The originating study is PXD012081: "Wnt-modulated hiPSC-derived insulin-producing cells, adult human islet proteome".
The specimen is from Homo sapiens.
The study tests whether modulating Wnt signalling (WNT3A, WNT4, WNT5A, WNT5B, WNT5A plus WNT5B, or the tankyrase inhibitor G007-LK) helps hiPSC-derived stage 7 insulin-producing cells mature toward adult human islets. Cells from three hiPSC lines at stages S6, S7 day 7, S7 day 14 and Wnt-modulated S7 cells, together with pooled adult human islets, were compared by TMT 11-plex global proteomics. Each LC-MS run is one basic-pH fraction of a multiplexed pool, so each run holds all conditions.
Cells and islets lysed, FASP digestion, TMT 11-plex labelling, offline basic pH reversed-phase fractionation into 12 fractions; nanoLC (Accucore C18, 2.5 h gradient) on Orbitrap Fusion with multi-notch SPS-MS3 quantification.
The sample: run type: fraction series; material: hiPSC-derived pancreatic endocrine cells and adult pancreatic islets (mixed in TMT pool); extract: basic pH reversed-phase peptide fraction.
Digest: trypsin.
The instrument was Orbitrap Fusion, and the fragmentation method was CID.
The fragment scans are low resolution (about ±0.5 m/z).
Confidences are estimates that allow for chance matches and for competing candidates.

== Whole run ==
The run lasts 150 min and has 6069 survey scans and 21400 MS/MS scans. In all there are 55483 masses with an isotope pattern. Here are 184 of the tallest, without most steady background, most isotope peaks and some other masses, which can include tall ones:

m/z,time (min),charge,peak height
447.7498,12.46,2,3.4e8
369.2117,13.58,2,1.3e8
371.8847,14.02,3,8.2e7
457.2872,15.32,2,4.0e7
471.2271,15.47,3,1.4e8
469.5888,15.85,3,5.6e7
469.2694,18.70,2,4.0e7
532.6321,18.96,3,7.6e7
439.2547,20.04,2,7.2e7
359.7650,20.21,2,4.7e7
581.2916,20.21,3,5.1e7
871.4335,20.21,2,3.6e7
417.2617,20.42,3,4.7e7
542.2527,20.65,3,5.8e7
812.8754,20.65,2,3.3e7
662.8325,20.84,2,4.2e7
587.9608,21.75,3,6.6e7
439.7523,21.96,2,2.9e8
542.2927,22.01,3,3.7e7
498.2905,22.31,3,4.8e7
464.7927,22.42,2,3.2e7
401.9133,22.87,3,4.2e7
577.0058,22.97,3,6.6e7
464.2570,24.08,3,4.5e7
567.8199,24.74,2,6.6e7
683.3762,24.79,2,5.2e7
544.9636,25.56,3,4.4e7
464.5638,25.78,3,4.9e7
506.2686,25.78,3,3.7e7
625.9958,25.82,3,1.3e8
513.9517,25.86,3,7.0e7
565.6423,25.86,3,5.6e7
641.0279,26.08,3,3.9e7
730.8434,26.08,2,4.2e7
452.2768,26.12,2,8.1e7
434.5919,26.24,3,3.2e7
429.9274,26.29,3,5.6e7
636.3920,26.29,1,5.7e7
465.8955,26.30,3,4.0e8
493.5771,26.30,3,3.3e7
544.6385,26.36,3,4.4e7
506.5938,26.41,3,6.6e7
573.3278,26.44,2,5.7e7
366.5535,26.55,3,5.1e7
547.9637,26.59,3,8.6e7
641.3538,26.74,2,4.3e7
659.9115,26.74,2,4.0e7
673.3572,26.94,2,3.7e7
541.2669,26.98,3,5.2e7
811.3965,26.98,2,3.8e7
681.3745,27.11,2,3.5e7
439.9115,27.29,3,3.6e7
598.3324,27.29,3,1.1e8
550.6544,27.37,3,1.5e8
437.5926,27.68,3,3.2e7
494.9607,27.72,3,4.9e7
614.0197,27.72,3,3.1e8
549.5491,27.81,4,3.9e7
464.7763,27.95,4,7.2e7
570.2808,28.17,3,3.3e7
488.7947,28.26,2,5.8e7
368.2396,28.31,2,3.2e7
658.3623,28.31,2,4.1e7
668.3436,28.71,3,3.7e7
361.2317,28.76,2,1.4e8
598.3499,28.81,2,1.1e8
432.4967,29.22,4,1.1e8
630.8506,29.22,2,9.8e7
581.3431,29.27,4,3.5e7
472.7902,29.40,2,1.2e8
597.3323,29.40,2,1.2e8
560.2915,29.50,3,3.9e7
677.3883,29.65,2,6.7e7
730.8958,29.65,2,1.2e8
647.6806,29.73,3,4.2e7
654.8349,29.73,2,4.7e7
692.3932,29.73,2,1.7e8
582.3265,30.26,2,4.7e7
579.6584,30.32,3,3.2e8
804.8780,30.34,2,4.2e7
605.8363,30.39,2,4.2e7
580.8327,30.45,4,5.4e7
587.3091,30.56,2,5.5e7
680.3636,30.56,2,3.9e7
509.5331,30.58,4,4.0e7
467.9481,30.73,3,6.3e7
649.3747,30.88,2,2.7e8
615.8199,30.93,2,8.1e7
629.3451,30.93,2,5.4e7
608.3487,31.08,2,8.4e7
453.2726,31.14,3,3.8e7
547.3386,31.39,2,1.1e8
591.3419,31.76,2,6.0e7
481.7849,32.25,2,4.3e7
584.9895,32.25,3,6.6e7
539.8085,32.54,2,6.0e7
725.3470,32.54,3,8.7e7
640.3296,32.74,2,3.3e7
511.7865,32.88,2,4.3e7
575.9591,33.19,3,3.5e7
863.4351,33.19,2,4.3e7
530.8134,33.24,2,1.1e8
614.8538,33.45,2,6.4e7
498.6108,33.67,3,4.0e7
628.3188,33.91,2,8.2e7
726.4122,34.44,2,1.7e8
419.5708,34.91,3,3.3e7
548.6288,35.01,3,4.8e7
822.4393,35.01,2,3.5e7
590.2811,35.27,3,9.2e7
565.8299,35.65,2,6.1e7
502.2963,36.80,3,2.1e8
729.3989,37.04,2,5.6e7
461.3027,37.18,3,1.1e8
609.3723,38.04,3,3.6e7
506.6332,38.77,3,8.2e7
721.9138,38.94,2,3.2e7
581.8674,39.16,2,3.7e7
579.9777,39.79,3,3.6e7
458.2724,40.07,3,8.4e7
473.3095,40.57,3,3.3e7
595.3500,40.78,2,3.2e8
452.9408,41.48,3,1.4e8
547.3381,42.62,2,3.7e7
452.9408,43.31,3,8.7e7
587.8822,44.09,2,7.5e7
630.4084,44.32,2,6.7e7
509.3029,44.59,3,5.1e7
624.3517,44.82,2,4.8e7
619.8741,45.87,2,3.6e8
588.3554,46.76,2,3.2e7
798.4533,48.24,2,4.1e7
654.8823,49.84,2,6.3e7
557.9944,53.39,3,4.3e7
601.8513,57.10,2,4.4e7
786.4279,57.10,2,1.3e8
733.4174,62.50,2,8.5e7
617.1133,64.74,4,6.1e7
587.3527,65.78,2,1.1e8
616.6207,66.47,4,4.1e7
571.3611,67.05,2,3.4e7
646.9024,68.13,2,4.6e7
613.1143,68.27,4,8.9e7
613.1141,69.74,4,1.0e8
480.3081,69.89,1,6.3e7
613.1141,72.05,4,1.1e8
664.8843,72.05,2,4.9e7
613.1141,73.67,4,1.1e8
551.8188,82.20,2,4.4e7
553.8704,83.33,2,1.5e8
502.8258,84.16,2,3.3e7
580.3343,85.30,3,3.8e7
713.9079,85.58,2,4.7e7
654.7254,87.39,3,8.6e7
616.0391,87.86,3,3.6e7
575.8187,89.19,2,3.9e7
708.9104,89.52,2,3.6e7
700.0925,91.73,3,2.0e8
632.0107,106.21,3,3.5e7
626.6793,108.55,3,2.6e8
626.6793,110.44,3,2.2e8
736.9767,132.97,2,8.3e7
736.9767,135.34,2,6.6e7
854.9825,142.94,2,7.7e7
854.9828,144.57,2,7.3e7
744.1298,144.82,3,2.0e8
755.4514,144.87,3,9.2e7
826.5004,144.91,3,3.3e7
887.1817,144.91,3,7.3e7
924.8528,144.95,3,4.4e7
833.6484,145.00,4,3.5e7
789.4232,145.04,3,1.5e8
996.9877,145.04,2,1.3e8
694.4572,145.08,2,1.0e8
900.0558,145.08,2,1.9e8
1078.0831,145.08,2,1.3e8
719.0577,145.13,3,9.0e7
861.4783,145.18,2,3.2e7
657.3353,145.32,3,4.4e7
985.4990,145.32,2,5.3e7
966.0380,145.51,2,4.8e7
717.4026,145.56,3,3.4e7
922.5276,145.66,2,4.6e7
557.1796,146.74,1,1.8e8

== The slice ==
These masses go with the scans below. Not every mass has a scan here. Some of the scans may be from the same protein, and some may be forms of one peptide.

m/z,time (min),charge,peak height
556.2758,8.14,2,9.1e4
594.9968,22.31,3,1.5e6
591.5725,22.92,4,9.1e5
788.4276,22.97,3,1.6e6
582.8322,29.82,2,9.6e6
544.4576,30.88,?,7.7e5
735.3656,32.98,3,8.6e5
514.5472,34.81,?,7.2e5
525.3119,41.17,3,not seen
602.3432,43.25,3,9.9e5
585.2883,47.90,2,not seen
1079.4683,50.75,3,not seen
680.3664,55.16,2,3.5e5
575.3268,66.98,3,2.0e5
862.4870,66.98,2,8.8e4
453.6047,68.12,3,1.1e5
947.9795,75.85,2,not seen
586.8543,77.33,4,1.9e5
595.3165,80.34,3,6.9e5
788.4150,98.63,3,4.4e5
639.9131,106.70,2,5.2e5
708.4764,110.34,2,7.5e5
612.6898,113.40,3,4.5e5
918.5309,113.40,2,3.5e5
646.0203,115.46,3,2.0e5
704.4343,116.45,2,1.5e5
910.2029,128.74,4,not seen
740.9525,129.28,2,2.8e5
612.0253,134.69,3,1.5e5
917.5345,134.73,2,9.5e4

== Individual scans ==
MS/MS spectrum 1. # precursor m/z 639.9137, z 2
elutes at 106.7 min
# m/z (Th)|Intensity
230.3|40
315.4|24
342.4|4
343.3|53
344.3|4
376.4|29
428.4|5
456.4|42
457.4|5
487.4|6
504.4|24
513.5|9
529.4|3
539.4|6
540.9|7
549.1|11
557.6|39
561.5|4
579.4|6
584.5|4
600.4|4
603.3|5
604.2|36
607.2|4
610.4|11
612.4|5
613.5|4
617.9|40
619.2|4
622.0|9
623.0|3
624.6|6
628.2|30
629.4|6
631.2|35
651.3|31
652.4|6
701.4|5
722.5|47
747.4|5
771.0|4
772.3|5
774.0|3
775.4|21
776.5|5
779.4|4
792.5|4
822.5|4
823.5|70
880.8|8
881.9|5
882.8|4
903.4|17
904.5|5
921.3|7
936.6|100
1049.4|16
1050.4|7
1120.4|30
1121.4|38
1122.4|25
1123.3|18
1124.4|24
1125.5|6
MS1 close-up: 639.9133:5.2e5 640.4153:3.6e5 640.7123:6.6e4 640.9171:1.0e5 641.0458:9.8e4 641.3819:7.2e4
Annotated peaks: a1 at 315.4; b1 at 343.3; y1 at 376.4; a2 at 428.4; b2 at 456.4; b2 iso1 at 457.4; y2-NH3 at 487.4; y2 at 504.4; a3 at 529.4; b3-H2O at 539.4; b3 at 557.6; b4-H2O at 610.4; prec-H2O^2+ at 631.2; y3 at 651.3; y3 iso1 at 652.4; y4 at 722.5; b5 at 775.4; b5 iso1 at 776.5; y5 at 823.5; b6 at 903.4; b6 iso1 at 904.5; y6 at 936.6
Sequence: [TMT6plex]-ILTAFQK[TMT6plex] (99%)

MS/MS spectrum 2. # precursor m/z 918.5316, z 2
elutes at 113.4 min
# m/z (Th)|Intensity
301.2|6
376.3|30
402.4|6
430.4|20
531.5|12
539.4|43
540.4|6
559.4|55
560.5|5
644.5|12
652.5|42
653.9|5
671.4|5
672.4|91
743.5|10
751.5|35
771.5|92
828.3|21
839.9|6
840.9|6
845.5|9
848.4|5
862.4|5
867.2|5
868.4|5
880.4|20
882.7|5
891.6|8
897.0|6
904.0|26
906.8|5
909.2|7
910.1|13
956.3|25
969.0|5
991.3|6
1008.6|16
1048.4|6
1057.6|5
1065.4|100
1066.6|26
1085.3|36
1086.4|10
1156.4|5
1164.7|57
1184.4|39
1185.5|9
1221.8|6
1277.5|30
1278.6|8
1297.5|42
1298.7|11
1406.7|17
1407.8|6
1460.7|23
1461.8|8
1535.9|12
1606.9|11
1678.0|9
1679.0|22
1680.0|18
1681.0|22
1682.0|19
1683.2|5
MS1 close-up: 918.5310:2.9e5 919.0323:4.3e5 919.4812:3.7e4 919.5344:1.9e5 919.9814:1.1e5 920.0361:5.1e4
Annotated peaks: b1 at 301.2; y1 at 376.3; a2 at 402.4; b2 at 430.4; a3 at 531.5; y2 at 539.4; y2 iso1 at 540.4; b3 at 559.4; b3 iso1 at 560.5; a4 at 644.5; y3 at 652.5; b4 at 672.4; a5 at 743.5; y4 at 751.5; b5 at 771.5; b6 at 828.3; y5-H2O at 862.4; y5 at 880.4; b7 at 956.3; y6 at 1008.6; y7-NH3 at 1048.4; a8 at 1057.6; y7 at 1065.4; b8 at 1085.3; b8 iso1 at 1086.4; y8 at 1164.7; b9 at 1184.4; b9 iso1 at 1185.5; y9 at 1277.5; y9 iso1 at 1278.6; b10 at 1297.5; b10 iso1 at 1298.7; y10 at 1406.7; y10 iso1 at 1407.8; b11 at 1460.7; b11 iso1 at 1461.8; y11 at 1535.9
Sequence: [TMT6plex]-AEELVGQEVLYK[TMT6plex] (99%)

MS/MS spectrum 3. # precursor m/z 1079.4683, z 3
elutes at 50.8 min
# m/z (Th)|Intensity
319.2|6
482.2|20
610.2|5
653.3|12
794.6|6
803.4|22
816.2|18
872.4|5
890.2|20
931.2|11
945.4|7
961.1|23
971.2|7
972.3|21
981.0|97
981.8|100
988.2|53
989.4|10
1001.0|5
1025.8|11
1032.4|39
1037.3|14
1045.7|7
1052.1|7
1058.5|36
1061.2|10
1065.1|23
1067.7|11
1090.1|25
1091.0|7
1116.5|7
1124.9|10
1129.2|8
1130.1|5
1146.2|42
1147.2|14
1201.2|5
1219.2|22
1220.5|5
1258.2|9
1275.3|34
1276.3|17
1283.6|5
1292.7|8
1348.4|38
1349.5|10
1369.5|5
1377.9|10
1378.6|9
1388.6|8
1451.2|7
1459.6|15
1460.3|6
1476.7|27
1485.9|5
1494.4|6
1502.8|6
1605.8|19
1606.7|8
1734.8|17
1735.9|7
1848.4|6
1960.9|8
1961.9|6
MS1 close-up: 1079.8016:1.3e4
Annotated peaks: no ion series assigned
Sequence: none found

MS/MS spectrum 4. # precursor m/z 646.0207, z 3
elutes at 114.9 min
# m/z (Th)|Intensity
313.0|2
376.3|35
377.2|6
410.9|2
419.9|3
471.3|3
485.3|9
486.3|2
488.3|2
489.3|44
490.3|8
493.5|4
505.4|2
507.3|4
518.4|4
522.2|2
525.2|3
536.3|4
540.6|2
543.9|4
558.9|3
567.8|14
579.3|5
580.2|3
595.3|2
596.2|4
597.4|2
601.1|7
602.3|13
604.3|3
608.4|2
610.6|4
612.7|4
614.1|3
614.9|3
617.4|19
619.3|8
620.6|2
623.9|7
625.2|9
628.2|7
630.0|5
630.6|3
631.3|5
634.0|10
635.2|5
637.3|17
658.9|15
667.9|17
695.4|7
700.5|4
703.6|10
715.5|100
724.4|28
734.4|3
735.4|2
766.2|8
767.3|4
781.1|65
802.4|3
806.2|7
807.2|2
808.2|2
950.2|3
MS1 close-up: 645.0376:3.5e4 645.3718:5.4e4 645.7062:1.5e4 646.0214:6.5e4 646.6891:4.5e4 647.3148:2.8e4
Annotated peaks: y1 at 376.3; y1 iso1 at 377.2; y2 at 489.3; y2 iso1 at 490.3; b9^2+ at 567.8; y3 or y9^2+ at 602.3; b10^2+ at 617.4; b11-H2O^2+ at 658.9; b11^2+ at 667.9; y4 at 703.6; b12-H2O^2+ at 715.5; b12^2+ at 724.4; b5 at 734.4; b13^2+ at 781.1
Sequence: [TMT6plex]-ASGC[Carbamidomethyl]EGEDVVTLLK[TMT6plex] (90%)

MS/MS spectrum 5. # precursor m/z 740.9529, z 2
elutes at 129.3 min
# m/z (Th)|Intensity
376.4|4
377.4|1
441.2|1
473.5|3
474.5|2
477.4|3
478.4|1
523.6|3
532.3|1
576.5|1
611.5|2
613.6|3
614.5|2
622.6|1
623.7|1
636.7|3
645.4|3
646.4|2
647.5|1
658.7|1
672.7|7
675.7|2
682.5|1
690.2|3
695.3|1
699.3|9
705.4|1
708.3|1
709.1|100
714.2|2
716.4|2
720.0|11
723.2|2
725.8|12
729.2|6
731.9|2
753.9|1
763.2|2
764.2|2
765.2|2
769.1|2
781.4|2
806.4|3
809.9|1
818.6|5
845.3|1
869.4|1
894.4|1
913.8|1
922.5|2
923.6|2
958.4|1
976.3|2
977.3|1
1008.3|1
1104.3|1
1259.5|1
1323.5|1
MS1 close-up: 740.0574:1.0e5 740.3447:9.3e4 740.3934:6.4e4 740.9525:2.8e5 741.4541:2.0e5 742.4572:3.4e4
Annotated peaks: y1 at 376.4; a3 at 477.4; y2 at 523.6; y3 at 636.7
Sequence: [TMT6plex]-M[Oxidation]GAGIAVLFK[TMT6plex] (90%)

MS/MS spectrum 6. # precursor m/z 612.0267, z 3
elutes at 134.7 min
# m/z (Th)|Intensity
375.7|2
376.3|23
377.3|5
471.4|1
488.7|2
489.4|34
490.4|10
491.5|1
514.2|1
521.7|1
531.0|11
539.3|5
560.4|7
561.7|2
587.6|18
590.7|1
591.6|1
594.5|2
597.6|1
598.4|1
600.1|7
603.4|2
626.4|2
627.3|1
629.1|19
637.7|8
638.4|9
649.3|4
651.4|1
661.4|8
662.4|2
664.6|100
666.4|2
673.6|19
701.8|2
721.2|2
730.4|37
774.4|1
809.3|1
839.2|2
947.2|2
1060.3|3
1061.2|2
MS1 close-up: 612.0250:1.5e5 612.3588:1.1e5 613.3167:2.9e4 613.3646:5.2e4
Annotated peaks: y1 at 376.3; y1 iso1 at 377.3; y2 at 489.4; y2 iso1 at 490.4; b8^2+ at 531.0; y3 at 560.4; b9^2+ at 587.6; b10-H2O^2+ at 629.1; b10^2+ at 637.7; y4 at 661.4; y4 iso1 at 662.4; b11-H2O^2+ at 664.6; b11^2+ at 673.6; b12^2+ at 730.4; b8 at 1060.3; b8 iso1 at 1061.2
Sequence: [TMT6plex]-GSISEDELITAIK[TMT6plex] (99%)

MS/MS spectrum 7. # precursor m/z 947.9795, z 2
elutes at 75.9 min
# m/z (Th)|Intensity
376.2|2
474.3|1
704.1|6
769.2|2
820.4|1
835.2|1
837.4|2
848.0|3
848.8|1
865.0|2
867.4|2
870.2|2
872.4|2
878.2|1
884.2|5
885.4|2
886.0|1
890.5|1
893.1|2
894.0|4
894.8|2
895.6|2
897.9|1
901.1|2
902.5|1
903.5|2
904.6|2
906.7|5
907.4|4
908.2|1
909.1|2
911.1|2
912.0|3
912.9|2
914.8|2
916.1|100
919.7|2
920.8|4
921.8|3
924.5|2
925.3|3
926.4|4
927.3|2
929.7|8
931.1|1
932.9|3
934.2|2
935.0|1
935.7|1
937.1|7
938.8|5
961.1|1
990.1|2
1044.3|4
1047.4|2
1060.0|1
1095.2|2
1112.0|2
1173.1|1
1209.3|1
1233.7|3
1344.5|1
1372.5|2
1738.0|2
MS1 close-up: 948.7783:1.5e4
Annotated peaks: y1 at 376.2; prec-H2O^2+ at 938.8; b8-H2O at 1044.3; y8 at 1233.7; b10 at 1372.5
Sequence: [TMT6plex]-DESTGEITFYM[Oxidation]K[TMT6plex] (99%)

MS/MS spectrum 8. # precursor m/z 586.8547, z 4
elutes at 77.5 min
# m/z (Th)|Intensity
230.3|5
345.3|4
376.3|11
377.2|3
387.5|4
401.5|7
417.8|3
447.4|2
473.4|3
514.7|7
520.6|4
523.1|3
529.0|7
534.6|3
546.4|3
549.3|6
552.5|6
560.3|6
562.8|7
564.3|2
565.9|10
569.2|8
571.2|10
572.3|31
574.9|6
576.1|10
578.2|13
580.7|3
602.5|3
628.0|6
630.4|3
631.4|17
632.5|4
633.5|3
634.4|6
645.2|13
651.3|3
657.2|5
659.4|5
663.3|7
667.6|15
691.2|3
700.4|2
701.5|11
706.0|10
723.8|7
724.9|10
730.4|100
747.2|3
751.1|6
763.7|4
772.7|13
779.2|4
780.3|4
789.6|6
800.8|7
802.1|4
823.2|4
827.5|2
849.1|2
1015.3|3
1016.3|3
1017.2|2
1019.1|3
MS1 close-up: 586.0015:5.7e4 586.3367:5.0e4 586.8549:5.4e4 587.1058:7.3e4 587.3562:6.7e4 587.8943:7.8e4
Annotated peaks: b1 at 345.3; y1 at 376.3; y1 iso1 at 377.2; y8^2+ at 529.0; b6^2+ at 571.2; b11^3+ at 572.3; y9^2+ at 602.5; y4 at 631.4; y4 iso1 at 632.5; b7^2+ at 645.2; y10^2+ at 659.4; y14^3+ at 667.6; b8^2+ at 701.5; b9^2+ at 751.1; y12^2+ at 772.7
Sequence: [TMT6plex]-DVK[TMT6plex]PENFLVGRPGTK[TMT6plex] (99%)

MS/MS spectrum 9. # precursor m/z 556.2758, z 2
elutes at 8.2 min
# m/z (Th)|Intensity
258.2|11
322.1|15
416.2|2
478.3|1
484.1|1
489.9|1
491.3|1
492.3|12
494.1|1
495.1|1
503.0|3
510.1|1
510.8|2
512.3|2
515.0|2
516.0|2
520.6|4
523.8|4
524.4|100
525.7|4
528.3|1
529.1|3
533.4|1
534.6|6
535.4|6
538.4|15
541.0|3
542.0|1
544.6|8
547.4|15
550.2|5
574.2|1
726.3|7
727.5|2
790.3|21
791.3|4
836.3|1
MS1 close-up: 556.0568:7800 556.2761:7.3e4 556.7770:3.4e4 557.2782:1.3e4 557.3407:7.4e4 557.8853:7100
Annotated peaks: y2 at 322.1; prec-H2O^2+ at 547.4; b5 at 790.3; b5 iso1 at 791.3
Sequence: [TMT6plex]-QM[Oxidation]VADM[Oxidation]R (60%)

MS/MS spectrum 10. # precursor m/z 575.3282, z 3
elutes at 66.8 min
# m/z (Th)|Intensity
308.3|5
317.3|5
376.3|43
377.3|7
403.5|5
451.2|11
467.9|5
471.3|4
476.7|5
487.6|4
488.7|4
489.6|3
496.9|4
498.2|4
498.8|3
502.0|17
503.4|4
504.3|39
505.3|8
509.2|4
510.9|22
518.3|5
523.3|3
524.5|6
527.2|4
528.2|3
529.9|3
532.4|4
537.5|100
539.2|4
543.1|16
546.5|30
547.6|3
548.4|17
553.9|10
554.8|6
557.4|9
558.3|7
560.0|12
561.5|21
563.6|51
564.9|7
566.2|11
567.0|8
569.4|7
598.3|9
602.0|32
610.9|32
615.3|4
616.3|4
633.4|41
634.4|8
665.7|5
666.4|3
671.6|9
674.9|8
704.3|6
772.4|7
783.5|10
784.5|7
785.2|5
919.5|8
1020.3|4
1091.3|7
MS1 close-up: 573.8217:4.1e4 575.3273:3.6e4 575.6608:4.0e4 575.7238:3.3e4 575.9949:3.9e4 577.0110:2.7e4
Annotated peaks: y1 at 376.3; y1 iso1 at 377.3; y5^2+ at 403.5; b6-H2O^2+ at 451.2; b2 at 471.3; y6^2+ at 476.7; b7-H2O^2+ at 502.0; y2 at 504.3; y2 iso1 at 505.3; b7^2+ at 510.9; b8-H2O^2+ at 537.5; b8^2+ at 546.5; b9-H2O^2+ at 602.0; b9^2+ at 610.9; y3 at 633.4; y3 iso1 at 634.4; b4 at 671.6; b10^2+ at 674.9; y4 at 704.3; b6 at 919.5
Sequence: [TMT6plex]-LQSLTM[Oxidation]TAEQK[TMT6plex] (99%)

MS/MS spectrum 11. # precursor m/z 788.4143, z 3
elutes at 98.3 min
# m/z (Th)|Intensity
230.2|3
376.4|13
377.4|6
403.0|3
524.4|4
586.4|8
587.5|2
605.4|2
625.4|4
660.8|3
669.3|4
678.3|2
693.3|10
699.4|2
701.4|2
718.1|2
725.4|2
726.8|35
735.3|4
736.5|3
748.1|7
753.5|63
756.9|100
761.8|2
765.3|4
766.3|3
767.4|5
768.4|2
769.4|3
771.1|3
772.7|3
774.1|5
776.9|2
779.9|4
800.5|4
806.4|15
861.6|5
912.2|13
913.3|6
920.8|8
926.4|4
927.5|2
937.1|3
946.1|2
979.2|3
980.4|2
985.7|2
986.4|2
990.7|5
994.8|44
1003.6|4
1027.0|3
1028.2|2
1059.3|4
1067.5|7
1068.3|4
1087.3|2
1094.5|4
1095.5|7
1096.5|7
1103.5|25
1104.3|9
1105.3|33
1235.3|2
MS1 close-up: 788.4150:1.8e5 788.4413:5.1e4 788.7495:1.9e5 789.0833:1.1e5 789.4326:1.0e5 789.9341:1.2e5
Annotated peaks: y1 at 376.4; b2 at 524.4; y3 at 605.4; b3 at 625.4; y7^2+ at 693.3; b8^2+ at 726.8; b4 at 753.5; y9^2+ at 806.4; y11^2+ at 920.8; b11^2+ at 937.1; b12^2+ at 994.8
Sequence: [TMT6plex]-FFTQPEK[TMT6plex]DFC[Carbamidomethyl]NDK[TMT6plex] (99%)

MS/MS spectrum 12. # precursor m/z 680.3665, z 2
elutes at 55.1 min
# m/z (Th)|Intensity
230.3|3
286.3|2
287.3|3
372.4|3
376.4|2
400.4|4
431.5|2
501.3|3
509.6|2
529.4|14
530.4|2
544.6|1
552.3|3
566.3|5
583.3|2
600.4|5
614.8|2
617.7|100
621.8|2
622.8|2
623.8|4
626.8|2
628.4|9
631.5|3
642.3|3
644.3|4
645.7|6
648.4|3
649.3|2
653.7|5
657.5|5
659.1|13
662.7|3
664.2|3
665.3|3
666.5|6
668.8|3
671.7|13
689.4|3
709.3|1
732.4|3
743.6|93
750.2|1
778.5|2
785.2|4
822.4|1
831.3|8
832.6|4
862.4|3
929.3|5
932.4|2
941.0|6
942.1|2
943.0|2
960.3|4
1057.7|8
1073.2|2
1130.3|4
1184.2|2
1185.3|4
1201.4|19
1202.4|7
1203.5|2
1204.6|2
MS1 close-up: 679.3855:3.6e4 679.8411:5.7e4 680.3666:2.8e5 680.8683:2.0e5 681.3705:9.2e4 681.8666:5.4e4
Annotated peaks: b1 at 287.3; a2 at 372.4; b2 at 400.4; a3 at 501.3; b3 at 529.4; b3 iso1 at 530.4; y4 at 617.7; b4 at 628.4; prec-H2O^2+ at 671.7; y5 at 732.4; b5 at 743.6; y6 at 831.3; b7 at 1057.7
Sequence: [TMT6plex]-GLEVDWQQR (99%)

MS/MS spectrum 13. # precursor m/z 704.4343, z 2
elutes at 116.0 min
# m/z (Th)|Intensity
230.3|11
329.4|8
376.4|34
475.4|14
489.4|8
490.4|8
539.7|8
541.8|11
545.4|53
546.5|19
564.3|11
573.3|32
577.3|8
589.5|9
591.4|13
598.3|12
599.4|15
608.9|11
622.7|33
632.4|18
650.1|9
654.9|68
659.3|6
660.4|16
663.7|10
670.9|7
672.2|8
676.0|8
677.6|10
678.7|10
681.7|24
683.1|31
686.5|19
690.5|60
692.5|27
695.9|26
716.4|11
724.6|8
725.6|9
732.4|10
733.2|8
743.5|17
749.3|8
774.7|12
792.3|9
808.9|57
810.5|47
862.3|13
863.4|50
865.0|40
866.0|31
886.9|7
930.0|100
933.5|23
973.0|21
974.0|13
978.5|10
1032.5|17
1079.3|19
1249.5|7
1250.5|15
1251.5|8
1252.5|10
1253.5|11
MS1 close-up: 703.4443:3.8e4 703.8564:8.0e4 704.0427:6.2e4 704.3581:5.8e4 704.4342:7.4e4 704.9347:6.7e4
Annotated peaks: b1 at 329.4; y1 at 376.4; y2 at 475.4; b3 at 545.4; y4 at 659.3; b4 at 692.5; y5 at 716.4; b5 at 749.3; y6 at 863.4; b7 at 933.5; y7 at 978.5; b8 at 1032.5
Sequence: [TMT6plex]-VTDFGLAVK[TMT6plex] (99%)

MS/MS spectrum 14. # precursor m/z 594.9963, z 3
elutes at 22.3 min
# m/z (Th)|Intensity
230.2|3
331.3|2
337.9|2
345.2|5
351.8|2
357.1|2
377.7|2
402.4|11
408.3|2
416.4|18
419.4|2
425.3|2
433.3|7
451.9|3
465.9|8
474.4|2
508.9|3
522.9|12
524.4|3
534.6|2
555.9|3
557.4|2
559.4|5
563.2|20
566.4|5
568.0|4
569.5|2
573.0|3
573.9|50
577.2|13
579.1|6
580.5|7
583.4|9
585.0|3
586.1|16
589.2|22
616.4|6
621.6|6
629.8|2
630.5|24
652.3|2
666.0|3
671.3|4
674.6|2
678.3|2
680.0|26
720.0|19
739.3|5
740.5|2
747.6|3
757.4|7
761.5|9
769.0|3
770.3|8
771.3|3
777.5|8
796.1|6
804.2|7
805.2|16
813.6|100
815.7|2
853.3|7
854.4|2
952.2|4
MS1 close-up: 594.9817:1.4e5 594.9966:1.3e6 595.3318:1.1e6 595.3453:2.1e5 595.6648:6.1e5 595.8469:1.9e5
Annotated peaks: b1 at 345.2; b3^2+ at 416.4; y3 at 425.3; b5^2+ at 522.9; y4 at 524.4; b6^2+ at 566.4; prec-H2O^3+ at 589.2; b7^2+ at 630.5; y5 at 652.3; a2 at 674.6; b8^2+ at 680.0; y10^2+ at 720.0; y6 at 739.3; b9^2+ at 761.5; b10^2+ at 805.2; b3-H2O at 813.6; y7 at 853.3; y7 iso1 at 854.4
Sequence: [TMT6plex]-DK[TMT6plex]EVNSQVYSR (99%)

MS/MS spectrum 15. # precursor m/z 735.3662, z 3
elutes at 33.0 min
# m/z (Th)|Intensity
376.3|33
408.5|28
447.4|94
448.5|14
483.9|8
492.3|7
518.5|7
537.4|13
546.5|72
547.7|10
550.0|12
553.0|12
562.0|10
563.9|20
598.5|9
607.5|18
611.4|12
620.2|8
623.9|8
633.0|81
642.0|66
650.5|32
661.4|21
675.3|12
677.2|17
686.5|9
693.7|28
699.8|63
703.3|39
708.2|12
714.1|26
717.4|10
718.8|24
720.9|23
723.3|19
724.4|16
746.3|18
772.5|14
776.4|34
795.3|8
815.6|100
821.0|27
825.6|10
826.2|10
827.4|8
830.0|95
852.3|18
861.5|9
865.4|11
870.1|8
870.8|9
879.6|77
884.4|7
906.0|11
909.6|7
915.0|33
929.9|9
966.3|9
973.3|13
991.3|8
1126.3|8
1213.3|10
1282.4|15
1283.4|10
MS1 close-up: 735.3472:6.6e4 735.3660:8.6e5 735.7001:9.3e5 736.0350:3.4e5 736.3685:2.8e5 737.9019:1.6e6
Annotated peaks: y1 at 376.3; y2 at 447.4; y2 iso1 at 448.5; b8^2+ at 483.9; b3 at 537.4; y3 at 546.5; b9^2+ at 563.9; b10-H2O^2+ at 598.5; b10^2+ at 607.5; b4 at 650.5; y4 at 661.4; y11^2+ at 677.2; b13^2+ at 772.5; b14-H2O^2+ at 821.0; y14-H2O^2+ at 825.6; b14^2+ at 830.0; b15^2+ at 879.6; b16-H2O^2+ at 906.0; b7 at 909.6; b16^2+ at 915.0
Sequence: [TMT6plex]-GHIISDGGC[Carbamidomethyl]SC[Carbamidomethyl]P[Oxidation]GDVAK[TMT6plex] (75%)

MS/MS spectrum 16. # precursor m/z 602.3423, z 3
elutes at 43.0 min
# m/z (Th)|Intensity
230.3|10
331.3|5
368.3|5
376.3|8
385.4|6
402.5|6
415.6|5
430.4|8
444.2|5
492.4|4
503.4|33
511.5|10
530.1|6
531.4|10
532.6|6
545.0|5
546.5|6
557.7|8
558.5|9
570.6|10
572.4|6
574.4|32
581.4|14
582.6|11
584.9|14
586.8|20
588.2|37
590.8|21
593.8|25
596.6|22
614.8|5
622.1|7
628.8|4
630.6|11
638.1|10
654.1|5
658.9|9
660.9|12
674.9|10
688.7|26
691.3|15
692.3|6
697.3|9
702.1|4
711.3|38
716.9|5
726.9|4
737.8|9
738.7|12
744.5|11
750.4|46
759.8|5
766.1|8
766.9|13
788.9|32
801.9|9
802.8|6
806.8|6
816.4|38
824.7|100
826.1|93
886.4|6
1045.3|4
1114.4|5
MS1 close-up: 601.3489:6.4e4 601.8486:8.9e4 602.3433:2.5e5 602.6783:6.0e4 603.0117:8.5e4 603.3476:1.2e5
Annotated peaks: b1 at 331.3; y3-NH3 at 368.3; y3 at 385.4; b2 at 430.4; a3 at 503.4; b3 at 531.4; prec-H2O^3+ at 596.6; y9^2+ at 638.1; y10^2+ at 688.7; b4 at 691.3; b4 iso1 at 692.3; b9^2+ at 711.3; y11^2+ at 737.8; b10-H2O^2+ at 750.4; b11^2+ at 816.4; y6 at 886.4
Sequence: [TMT6plex]-TVTC[Carbamidomethyl]PMSGK[TMT6plex]PLR (99%)

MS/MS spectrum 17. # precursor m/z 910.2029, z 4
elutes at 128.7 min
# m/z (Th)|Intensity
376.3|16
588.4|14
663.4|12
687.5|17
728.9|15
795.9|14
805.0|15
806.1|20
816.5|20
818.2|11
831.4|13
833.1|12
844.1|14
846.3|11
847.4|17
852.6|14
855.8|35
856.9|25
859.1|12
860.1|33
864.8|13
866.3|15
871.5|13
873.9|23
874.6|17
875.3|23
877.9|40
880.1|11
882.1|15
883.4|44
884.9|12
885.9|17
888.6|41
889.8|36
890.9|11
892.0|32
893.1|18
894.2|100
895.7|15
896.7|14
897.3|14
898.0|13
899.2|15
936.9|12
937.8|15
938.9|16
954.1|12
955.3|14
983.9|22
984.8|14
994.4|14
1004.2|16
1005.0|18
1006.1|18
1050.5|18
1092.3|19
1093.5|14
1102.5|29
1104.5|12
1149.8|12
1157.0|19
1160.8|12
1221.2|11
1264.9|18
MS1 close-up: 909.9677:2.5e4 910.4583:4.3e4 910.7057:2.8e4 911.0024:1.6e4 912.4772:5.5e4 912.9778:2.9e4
Annotated peaks: no ion series assigned
Sequence: no peptide assigned

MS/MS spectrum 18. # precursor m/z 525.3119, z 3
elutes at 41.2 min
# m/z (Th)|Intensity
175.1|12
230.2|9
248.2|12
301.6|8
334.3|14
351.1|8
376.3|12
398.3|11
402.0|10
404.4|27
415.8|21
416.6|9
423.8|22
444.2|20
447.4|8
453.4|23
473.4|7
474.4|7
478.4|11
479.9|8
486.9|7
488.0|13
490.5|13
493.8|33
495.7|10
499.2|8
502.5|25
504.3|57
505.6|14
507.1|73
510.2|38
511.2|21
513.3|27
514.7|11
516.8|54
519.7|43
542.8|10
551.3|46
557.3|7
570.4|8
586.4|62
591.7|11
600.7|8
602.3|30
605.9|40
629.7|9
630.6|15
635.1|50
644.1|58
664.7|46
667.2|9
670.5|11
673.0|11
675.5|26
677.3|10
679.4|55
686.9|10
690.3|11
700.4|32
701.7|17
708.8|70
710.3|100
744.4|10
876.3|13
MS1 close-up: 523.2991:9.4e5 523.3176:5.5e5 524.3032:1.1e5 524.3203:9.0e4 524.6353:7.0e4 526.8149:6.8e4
Annotated peaks: y1 at 175.1; b2^2+ at 351.1; b3^2+ at 415.8; b4^2+ at 444.2; y3 at 474.4; b5^2+ at 493.8; prec-H2O^3+ at 519.7; b6^2+ at 551.3; b7^2+ at 644.1; b8^2+ at 700.4; y6 at 744.4
Sequence: [TMT6plex]-K[TMT6plex]NEGVNWLR (55%)

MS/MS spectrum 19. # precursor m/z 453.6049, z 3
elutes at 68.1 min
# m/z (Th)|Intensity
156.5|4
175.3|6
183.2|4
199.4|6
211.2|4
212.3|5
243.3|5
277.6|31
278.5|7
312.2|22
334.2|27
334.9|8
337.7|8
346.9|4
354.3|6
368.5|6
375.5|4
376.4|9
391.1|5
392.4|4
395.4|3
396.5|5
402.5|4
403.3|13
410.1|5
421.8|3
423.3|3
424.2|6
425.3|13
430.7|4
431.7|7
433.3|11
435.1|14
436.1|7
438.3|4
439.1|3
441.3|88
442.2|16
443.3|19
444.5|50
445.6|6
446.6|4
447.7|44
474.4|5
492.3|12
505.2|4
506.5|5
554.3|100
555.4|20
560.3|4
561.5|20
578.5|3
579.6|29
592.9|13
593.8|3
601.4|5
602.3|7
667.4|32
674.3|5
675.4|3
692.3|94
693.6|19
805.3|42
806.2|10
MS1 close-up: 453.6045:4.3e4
Annotated peaks: y4^2+ at 277.6; y2 at 312.2; y5^2+ at 334.2; b4-H2O^2+ at 337.7; b5^2+ at 403.3; y7-H2O^2+ at 425.3; y3 at 441.3; y3 iso1 at 442.2; prec-H2O^3+ at 447.7; b2 at 492.3; y4 at 554.3; y4 iso1 at 555.4; b8^2+ at 592.9; y5 at 667.4; b4 at 692.3; b5 at 805.3; b5 iso1 at 806.2
Sequence: [TMT6plex]-YVSLLIEHR (99%)

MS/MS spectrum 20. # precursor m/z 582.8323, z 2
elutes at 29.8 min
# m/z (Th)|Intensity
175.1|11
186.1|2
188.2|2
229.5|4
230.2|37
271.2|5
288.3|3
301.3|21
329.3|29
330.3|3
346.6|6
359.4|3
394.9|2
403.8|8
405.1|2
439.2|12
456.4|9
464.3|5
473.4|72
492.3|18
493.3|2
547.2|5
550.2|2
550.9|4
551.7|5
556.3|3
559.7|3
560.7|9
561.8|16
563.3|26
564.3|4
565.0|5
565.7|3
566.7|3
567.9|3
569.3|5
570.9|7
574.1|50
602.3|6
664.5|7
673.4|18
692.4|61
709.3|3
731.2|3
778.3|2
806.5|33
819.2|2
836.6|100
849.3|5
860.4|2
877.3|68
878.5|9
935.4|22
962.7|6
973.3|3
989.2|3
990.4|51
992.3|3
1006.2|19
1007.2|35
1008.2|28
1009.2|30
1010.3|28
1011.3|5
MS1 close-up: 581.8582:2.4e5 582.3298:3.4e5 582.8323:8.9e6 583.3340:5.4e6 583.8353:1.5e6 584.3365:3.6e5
Annotated peaks: y1 at 175.1; y2-NH3 at 271.2; y2 at 288.3; a1 at 301.3; b1 at 329.3; y3 at 359.4; y4-NH3 at 456.4; a2 at 464.3; y4 at 473.4; b2 at 492.3; b2 iso1 at 493.3; b3 at 563.3; b3 iso1 at 564.3; prec-H2O^2+ at 574.1; y5 at 602.3; a4 at 664.5; y6 at 673.4; b4 at 692.4; b5 at 806.5; y7 at 836.6; b6-NH3 at 860.4; b6 at 877.3; b6 iso1 at 878.5; b7 at 990.4
Sequence: [TMT6plex]-VYAENAIR (99%)

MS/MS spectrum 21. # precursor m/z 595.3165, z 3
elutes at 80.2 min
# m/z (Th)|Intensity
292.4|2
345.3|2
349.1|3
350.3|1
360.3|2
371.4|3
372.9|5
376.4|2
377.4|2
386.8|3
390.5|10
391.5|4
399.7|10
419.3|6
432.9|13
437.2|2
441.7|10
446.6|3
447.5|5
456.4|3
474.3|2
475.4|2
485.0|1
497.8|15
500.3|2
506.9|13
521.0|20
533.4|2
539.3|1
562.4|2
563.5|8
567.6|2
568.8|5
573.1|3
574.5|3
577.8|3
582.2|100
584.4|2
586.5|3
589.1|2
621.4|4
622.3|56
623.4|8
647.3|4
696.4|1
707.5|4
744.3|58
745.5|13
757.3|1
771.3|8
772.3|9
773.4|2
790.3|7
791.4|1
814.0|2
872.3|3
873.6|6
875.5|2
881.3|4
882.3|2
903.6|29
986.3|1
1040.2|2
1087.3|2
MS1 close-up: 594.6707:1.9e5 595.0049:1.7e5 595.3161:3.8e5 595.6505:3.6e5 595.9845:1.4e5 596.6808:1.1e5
Annotated peaks: y3 at 371.4; y6^2+ at 372.9; y7^2+ at 441.7; y8^2+ at 497.8; y4 at 500.3; b7^2+ at 521.0; y9^2+ at 533.4; y10^2+ at 582.2; b3 at 622.3; b3 iso1 at 623.4; y5 at 647.3; b10^2+ at 707.5; y6 at 744.3; y6 iso1 at 745.5; b5-H2O at 772.3; b5-H2O iso1 at 773.4; b5 at 790.3; b5 iso1 at 791.4; y7 at 881.3; y7 iso1 at 882.3; b6 at 903.6
Sequence: [TMT6plex]-NYDPALHPFEVPR (99%)

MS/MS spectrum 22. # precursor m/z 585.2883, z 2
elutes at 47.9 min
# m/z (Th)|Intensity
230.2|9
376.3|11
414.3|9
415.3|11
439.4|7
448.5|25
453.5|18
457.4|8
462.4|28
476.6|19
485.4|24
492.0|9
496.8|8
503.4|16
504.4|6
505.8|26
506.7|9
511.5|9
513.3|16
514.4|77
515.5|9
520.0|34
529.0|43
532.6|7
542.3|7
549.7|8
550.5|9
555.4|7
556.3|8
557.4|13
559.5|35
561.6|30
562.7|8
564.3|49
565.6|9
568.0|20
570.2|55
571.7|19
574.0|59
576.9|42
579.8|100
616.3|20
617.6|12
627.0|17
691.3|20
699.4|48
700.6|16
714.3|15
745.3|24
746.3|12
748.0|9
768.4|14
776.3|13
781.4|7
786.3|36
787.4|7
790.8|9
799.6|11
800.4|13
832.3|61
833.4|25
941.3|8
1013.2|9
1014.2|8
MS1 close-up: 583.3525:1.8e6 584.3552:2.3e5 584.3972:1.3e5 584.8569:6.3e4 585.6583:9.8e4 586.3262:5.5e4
Annotated peaks: no ion series assigned
Sequence: unidentified

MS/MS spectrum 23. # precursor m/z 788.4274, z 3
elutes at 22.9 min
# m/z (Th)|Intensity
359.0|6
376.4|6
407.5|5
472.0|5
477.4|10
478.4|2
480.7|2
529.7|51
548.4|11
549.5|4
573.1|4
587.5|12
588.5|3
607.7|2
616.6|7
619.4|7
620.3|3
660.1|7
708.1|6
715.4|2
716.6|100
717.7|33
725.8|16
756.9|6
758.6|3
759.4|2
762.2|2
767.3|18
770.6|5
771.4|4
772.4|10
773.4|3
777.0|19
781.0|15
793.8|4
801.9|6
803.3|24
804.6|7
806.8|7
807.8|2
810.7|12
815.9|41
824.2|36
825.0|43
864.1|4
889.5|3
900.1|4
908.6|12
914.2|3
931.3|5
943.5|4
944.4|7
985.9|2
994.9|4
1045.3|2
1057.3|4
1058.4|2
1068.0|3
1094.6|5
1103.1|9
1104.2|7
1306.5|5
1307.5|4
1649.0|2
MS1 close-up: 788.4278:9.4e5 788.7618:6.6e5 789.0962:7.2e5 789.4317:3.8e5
Annotated peaks: y1 at 376.4; b3^2+ at 407.5; b4^2+ at 472.0; y2 at 477.4; y2 iso1 at 478.4; b5^2+ at 529.7; y3 at 548.4; y3 iso1 at 549.5; b1 at 587.5; b1 iso1 at 588.5; y4 at 619.4; y4 iso1 at 620.3; b8^2+ at 660.1; y5 at 716.6; y5 iso1 at 717.7; y13-H2O^2+ or y13-NH3^2+ at 767.3; b10^2+ at 781.0; y6 at 803.3; b11-NH3^2+ or b11-H2O^2+ at 815.9; b11^2+ at 824.2; b12-H2O^2+ at 864.1; b13^2+ at 908.6
Sequence: [TMT6plex]-K[TMT6plex]PEEDSSSNQSPAATK[TMT6plex] (99%)

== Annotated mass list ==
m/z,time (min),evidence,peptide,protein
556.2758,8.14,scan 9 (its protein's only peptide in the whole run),[TMT6plex]-QM[Oxidation]VADM[Oxidation]R (uncertain),"SETD1A, if the peptide is right (rests on one peptide)"
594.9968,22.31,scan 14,[TMT6plex]-DK[TMT6plex]EVNSQVYSR,ATP9A
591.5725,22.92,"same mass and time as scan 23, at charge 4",[TMT6plex]-K[TMT6plex]PEEDSSSNQSPAATK[TMT6plex],RTN1
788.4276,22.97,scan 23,[TMT6plex]-K[TMT6plex]PEEDSSSNQSPAATK[TMT6plex],RTN1
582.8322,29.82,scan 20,[TMT6plex]-VYAENAIR,CHMP1A
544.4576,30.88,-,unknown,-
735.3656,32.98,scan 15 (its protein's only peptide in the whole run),[TMT6plex]-GHIISDGGC[Carbamidomethyl]SC[Carbamidomethyl]P[Oxidation]GDVAK[TMT6plex] (uncertain),"GMPR2, if the peptide is right (rests on one peptide)"
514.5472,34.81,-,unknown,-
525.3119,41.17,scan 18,[TMT6plex]-K[TMT6plex]NEGVNWLR (uncertain),"CHMP1A, if the peptide is right"
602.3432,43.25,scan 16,[TMT6plex]-TVTC[Carbamidomethyl]PMSGK[TMT6plex]PLR,NOSIP
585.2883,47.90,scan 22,unknown,-
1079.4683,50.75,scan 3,unknown,-
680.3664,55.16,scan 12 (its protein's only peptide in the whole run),[TMT6plex]-GLEVDWQQR,LMF2 (rests on one peptide)
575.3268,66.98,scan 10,[TMT6plex]-LQSLTM[Oxidation]TAEQK[TMT6plex],NAV2 (or a close relative)
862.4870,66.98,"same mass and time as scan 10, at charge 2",[TMT6plex]-LQSLTM[Oxidation]TAEQK[TMT6plex],NAV2 (or a close relative)
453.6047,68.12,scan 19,[TMT6plex]-YVSLLIEHR,NAV2
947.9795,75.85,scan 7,[TMT6plex]-DESTGEITFYM[Oxidation]K[TMT6plex],ATP9A
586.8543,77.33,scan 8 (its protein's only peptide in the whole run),[TMT6plex]-DVK[TMT6plex]PENFLVGRPGTK[TMT6plex],CSNK1G2 (rests on one peptide)
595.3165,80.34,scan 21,[TMT6plex]-NYDPALHPFEVPR,DCAF13
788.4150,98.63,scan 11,[TMT6plex]-FFTQPEK[TMT6plex]DFC[Carbamidomethyl]NDK[TMT6plex],PDS5A
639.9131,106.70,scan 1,[TMT6plex]-ILTAFQK[TMT6plex],ERP29
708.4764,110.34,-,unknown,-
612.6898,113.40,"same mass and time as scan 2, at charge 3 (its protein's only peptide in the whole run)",[TMT6plex]-AEELVGQEVLYK[TMT6plex],PLAAT3 (rests on one peptide)
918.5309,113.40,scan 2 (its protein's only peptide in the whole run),[TMT6plex]-AEELVGQEVLYK[TMT6plex],PLAAT3 (rests on one peptide)
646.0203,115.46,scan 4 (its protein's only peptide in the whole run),[TMT6plex]-ASGC[Carbamidomethyl]EGEDVVTLLK[TMT6plex],HK2 (rests on one peptide)
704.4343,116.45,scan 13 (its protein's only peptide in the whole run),[TMT6plex]-VTDFGLAVK[TMT6plex],STK33 (rests on one peptide)
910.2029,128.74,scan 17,unknown,-
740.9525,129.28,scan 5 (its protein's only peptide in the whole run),[TMT6plex]-M[Oxidation]GAGIAVLFK[TMT6plex],OARD1 (rests on one peptide)
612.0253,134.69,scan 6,[TMT6plex]-GSISEDELITAIK[TMT6plex],RTN1
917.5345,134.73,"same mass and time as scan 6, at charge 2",[TMT6plex]-GSISEDELITAIK[TMT6plex],RTN1

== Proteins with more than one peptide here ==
- Scans 6 and 23: 2 peptides of Reticulon-1 (RTN1, Q16799). These scans cover residues 349-361 and 553-568 of its 776 residues.
- Scans 7 and 14: 2 peptides of Probable phospholipid-transporting ATPase IIA (ATP9A, O75110). These scans cover residues 131-141 and 557-568 of its 1047 residues.
- Scans 10 and 19: 2 peptides of Neuron navigator 2 (NAV2, Q8IVL1). These scans cover residues 1735-1745 and 2143-2151 of its 2488 residues. 1 of the peptides could also come from a close relative.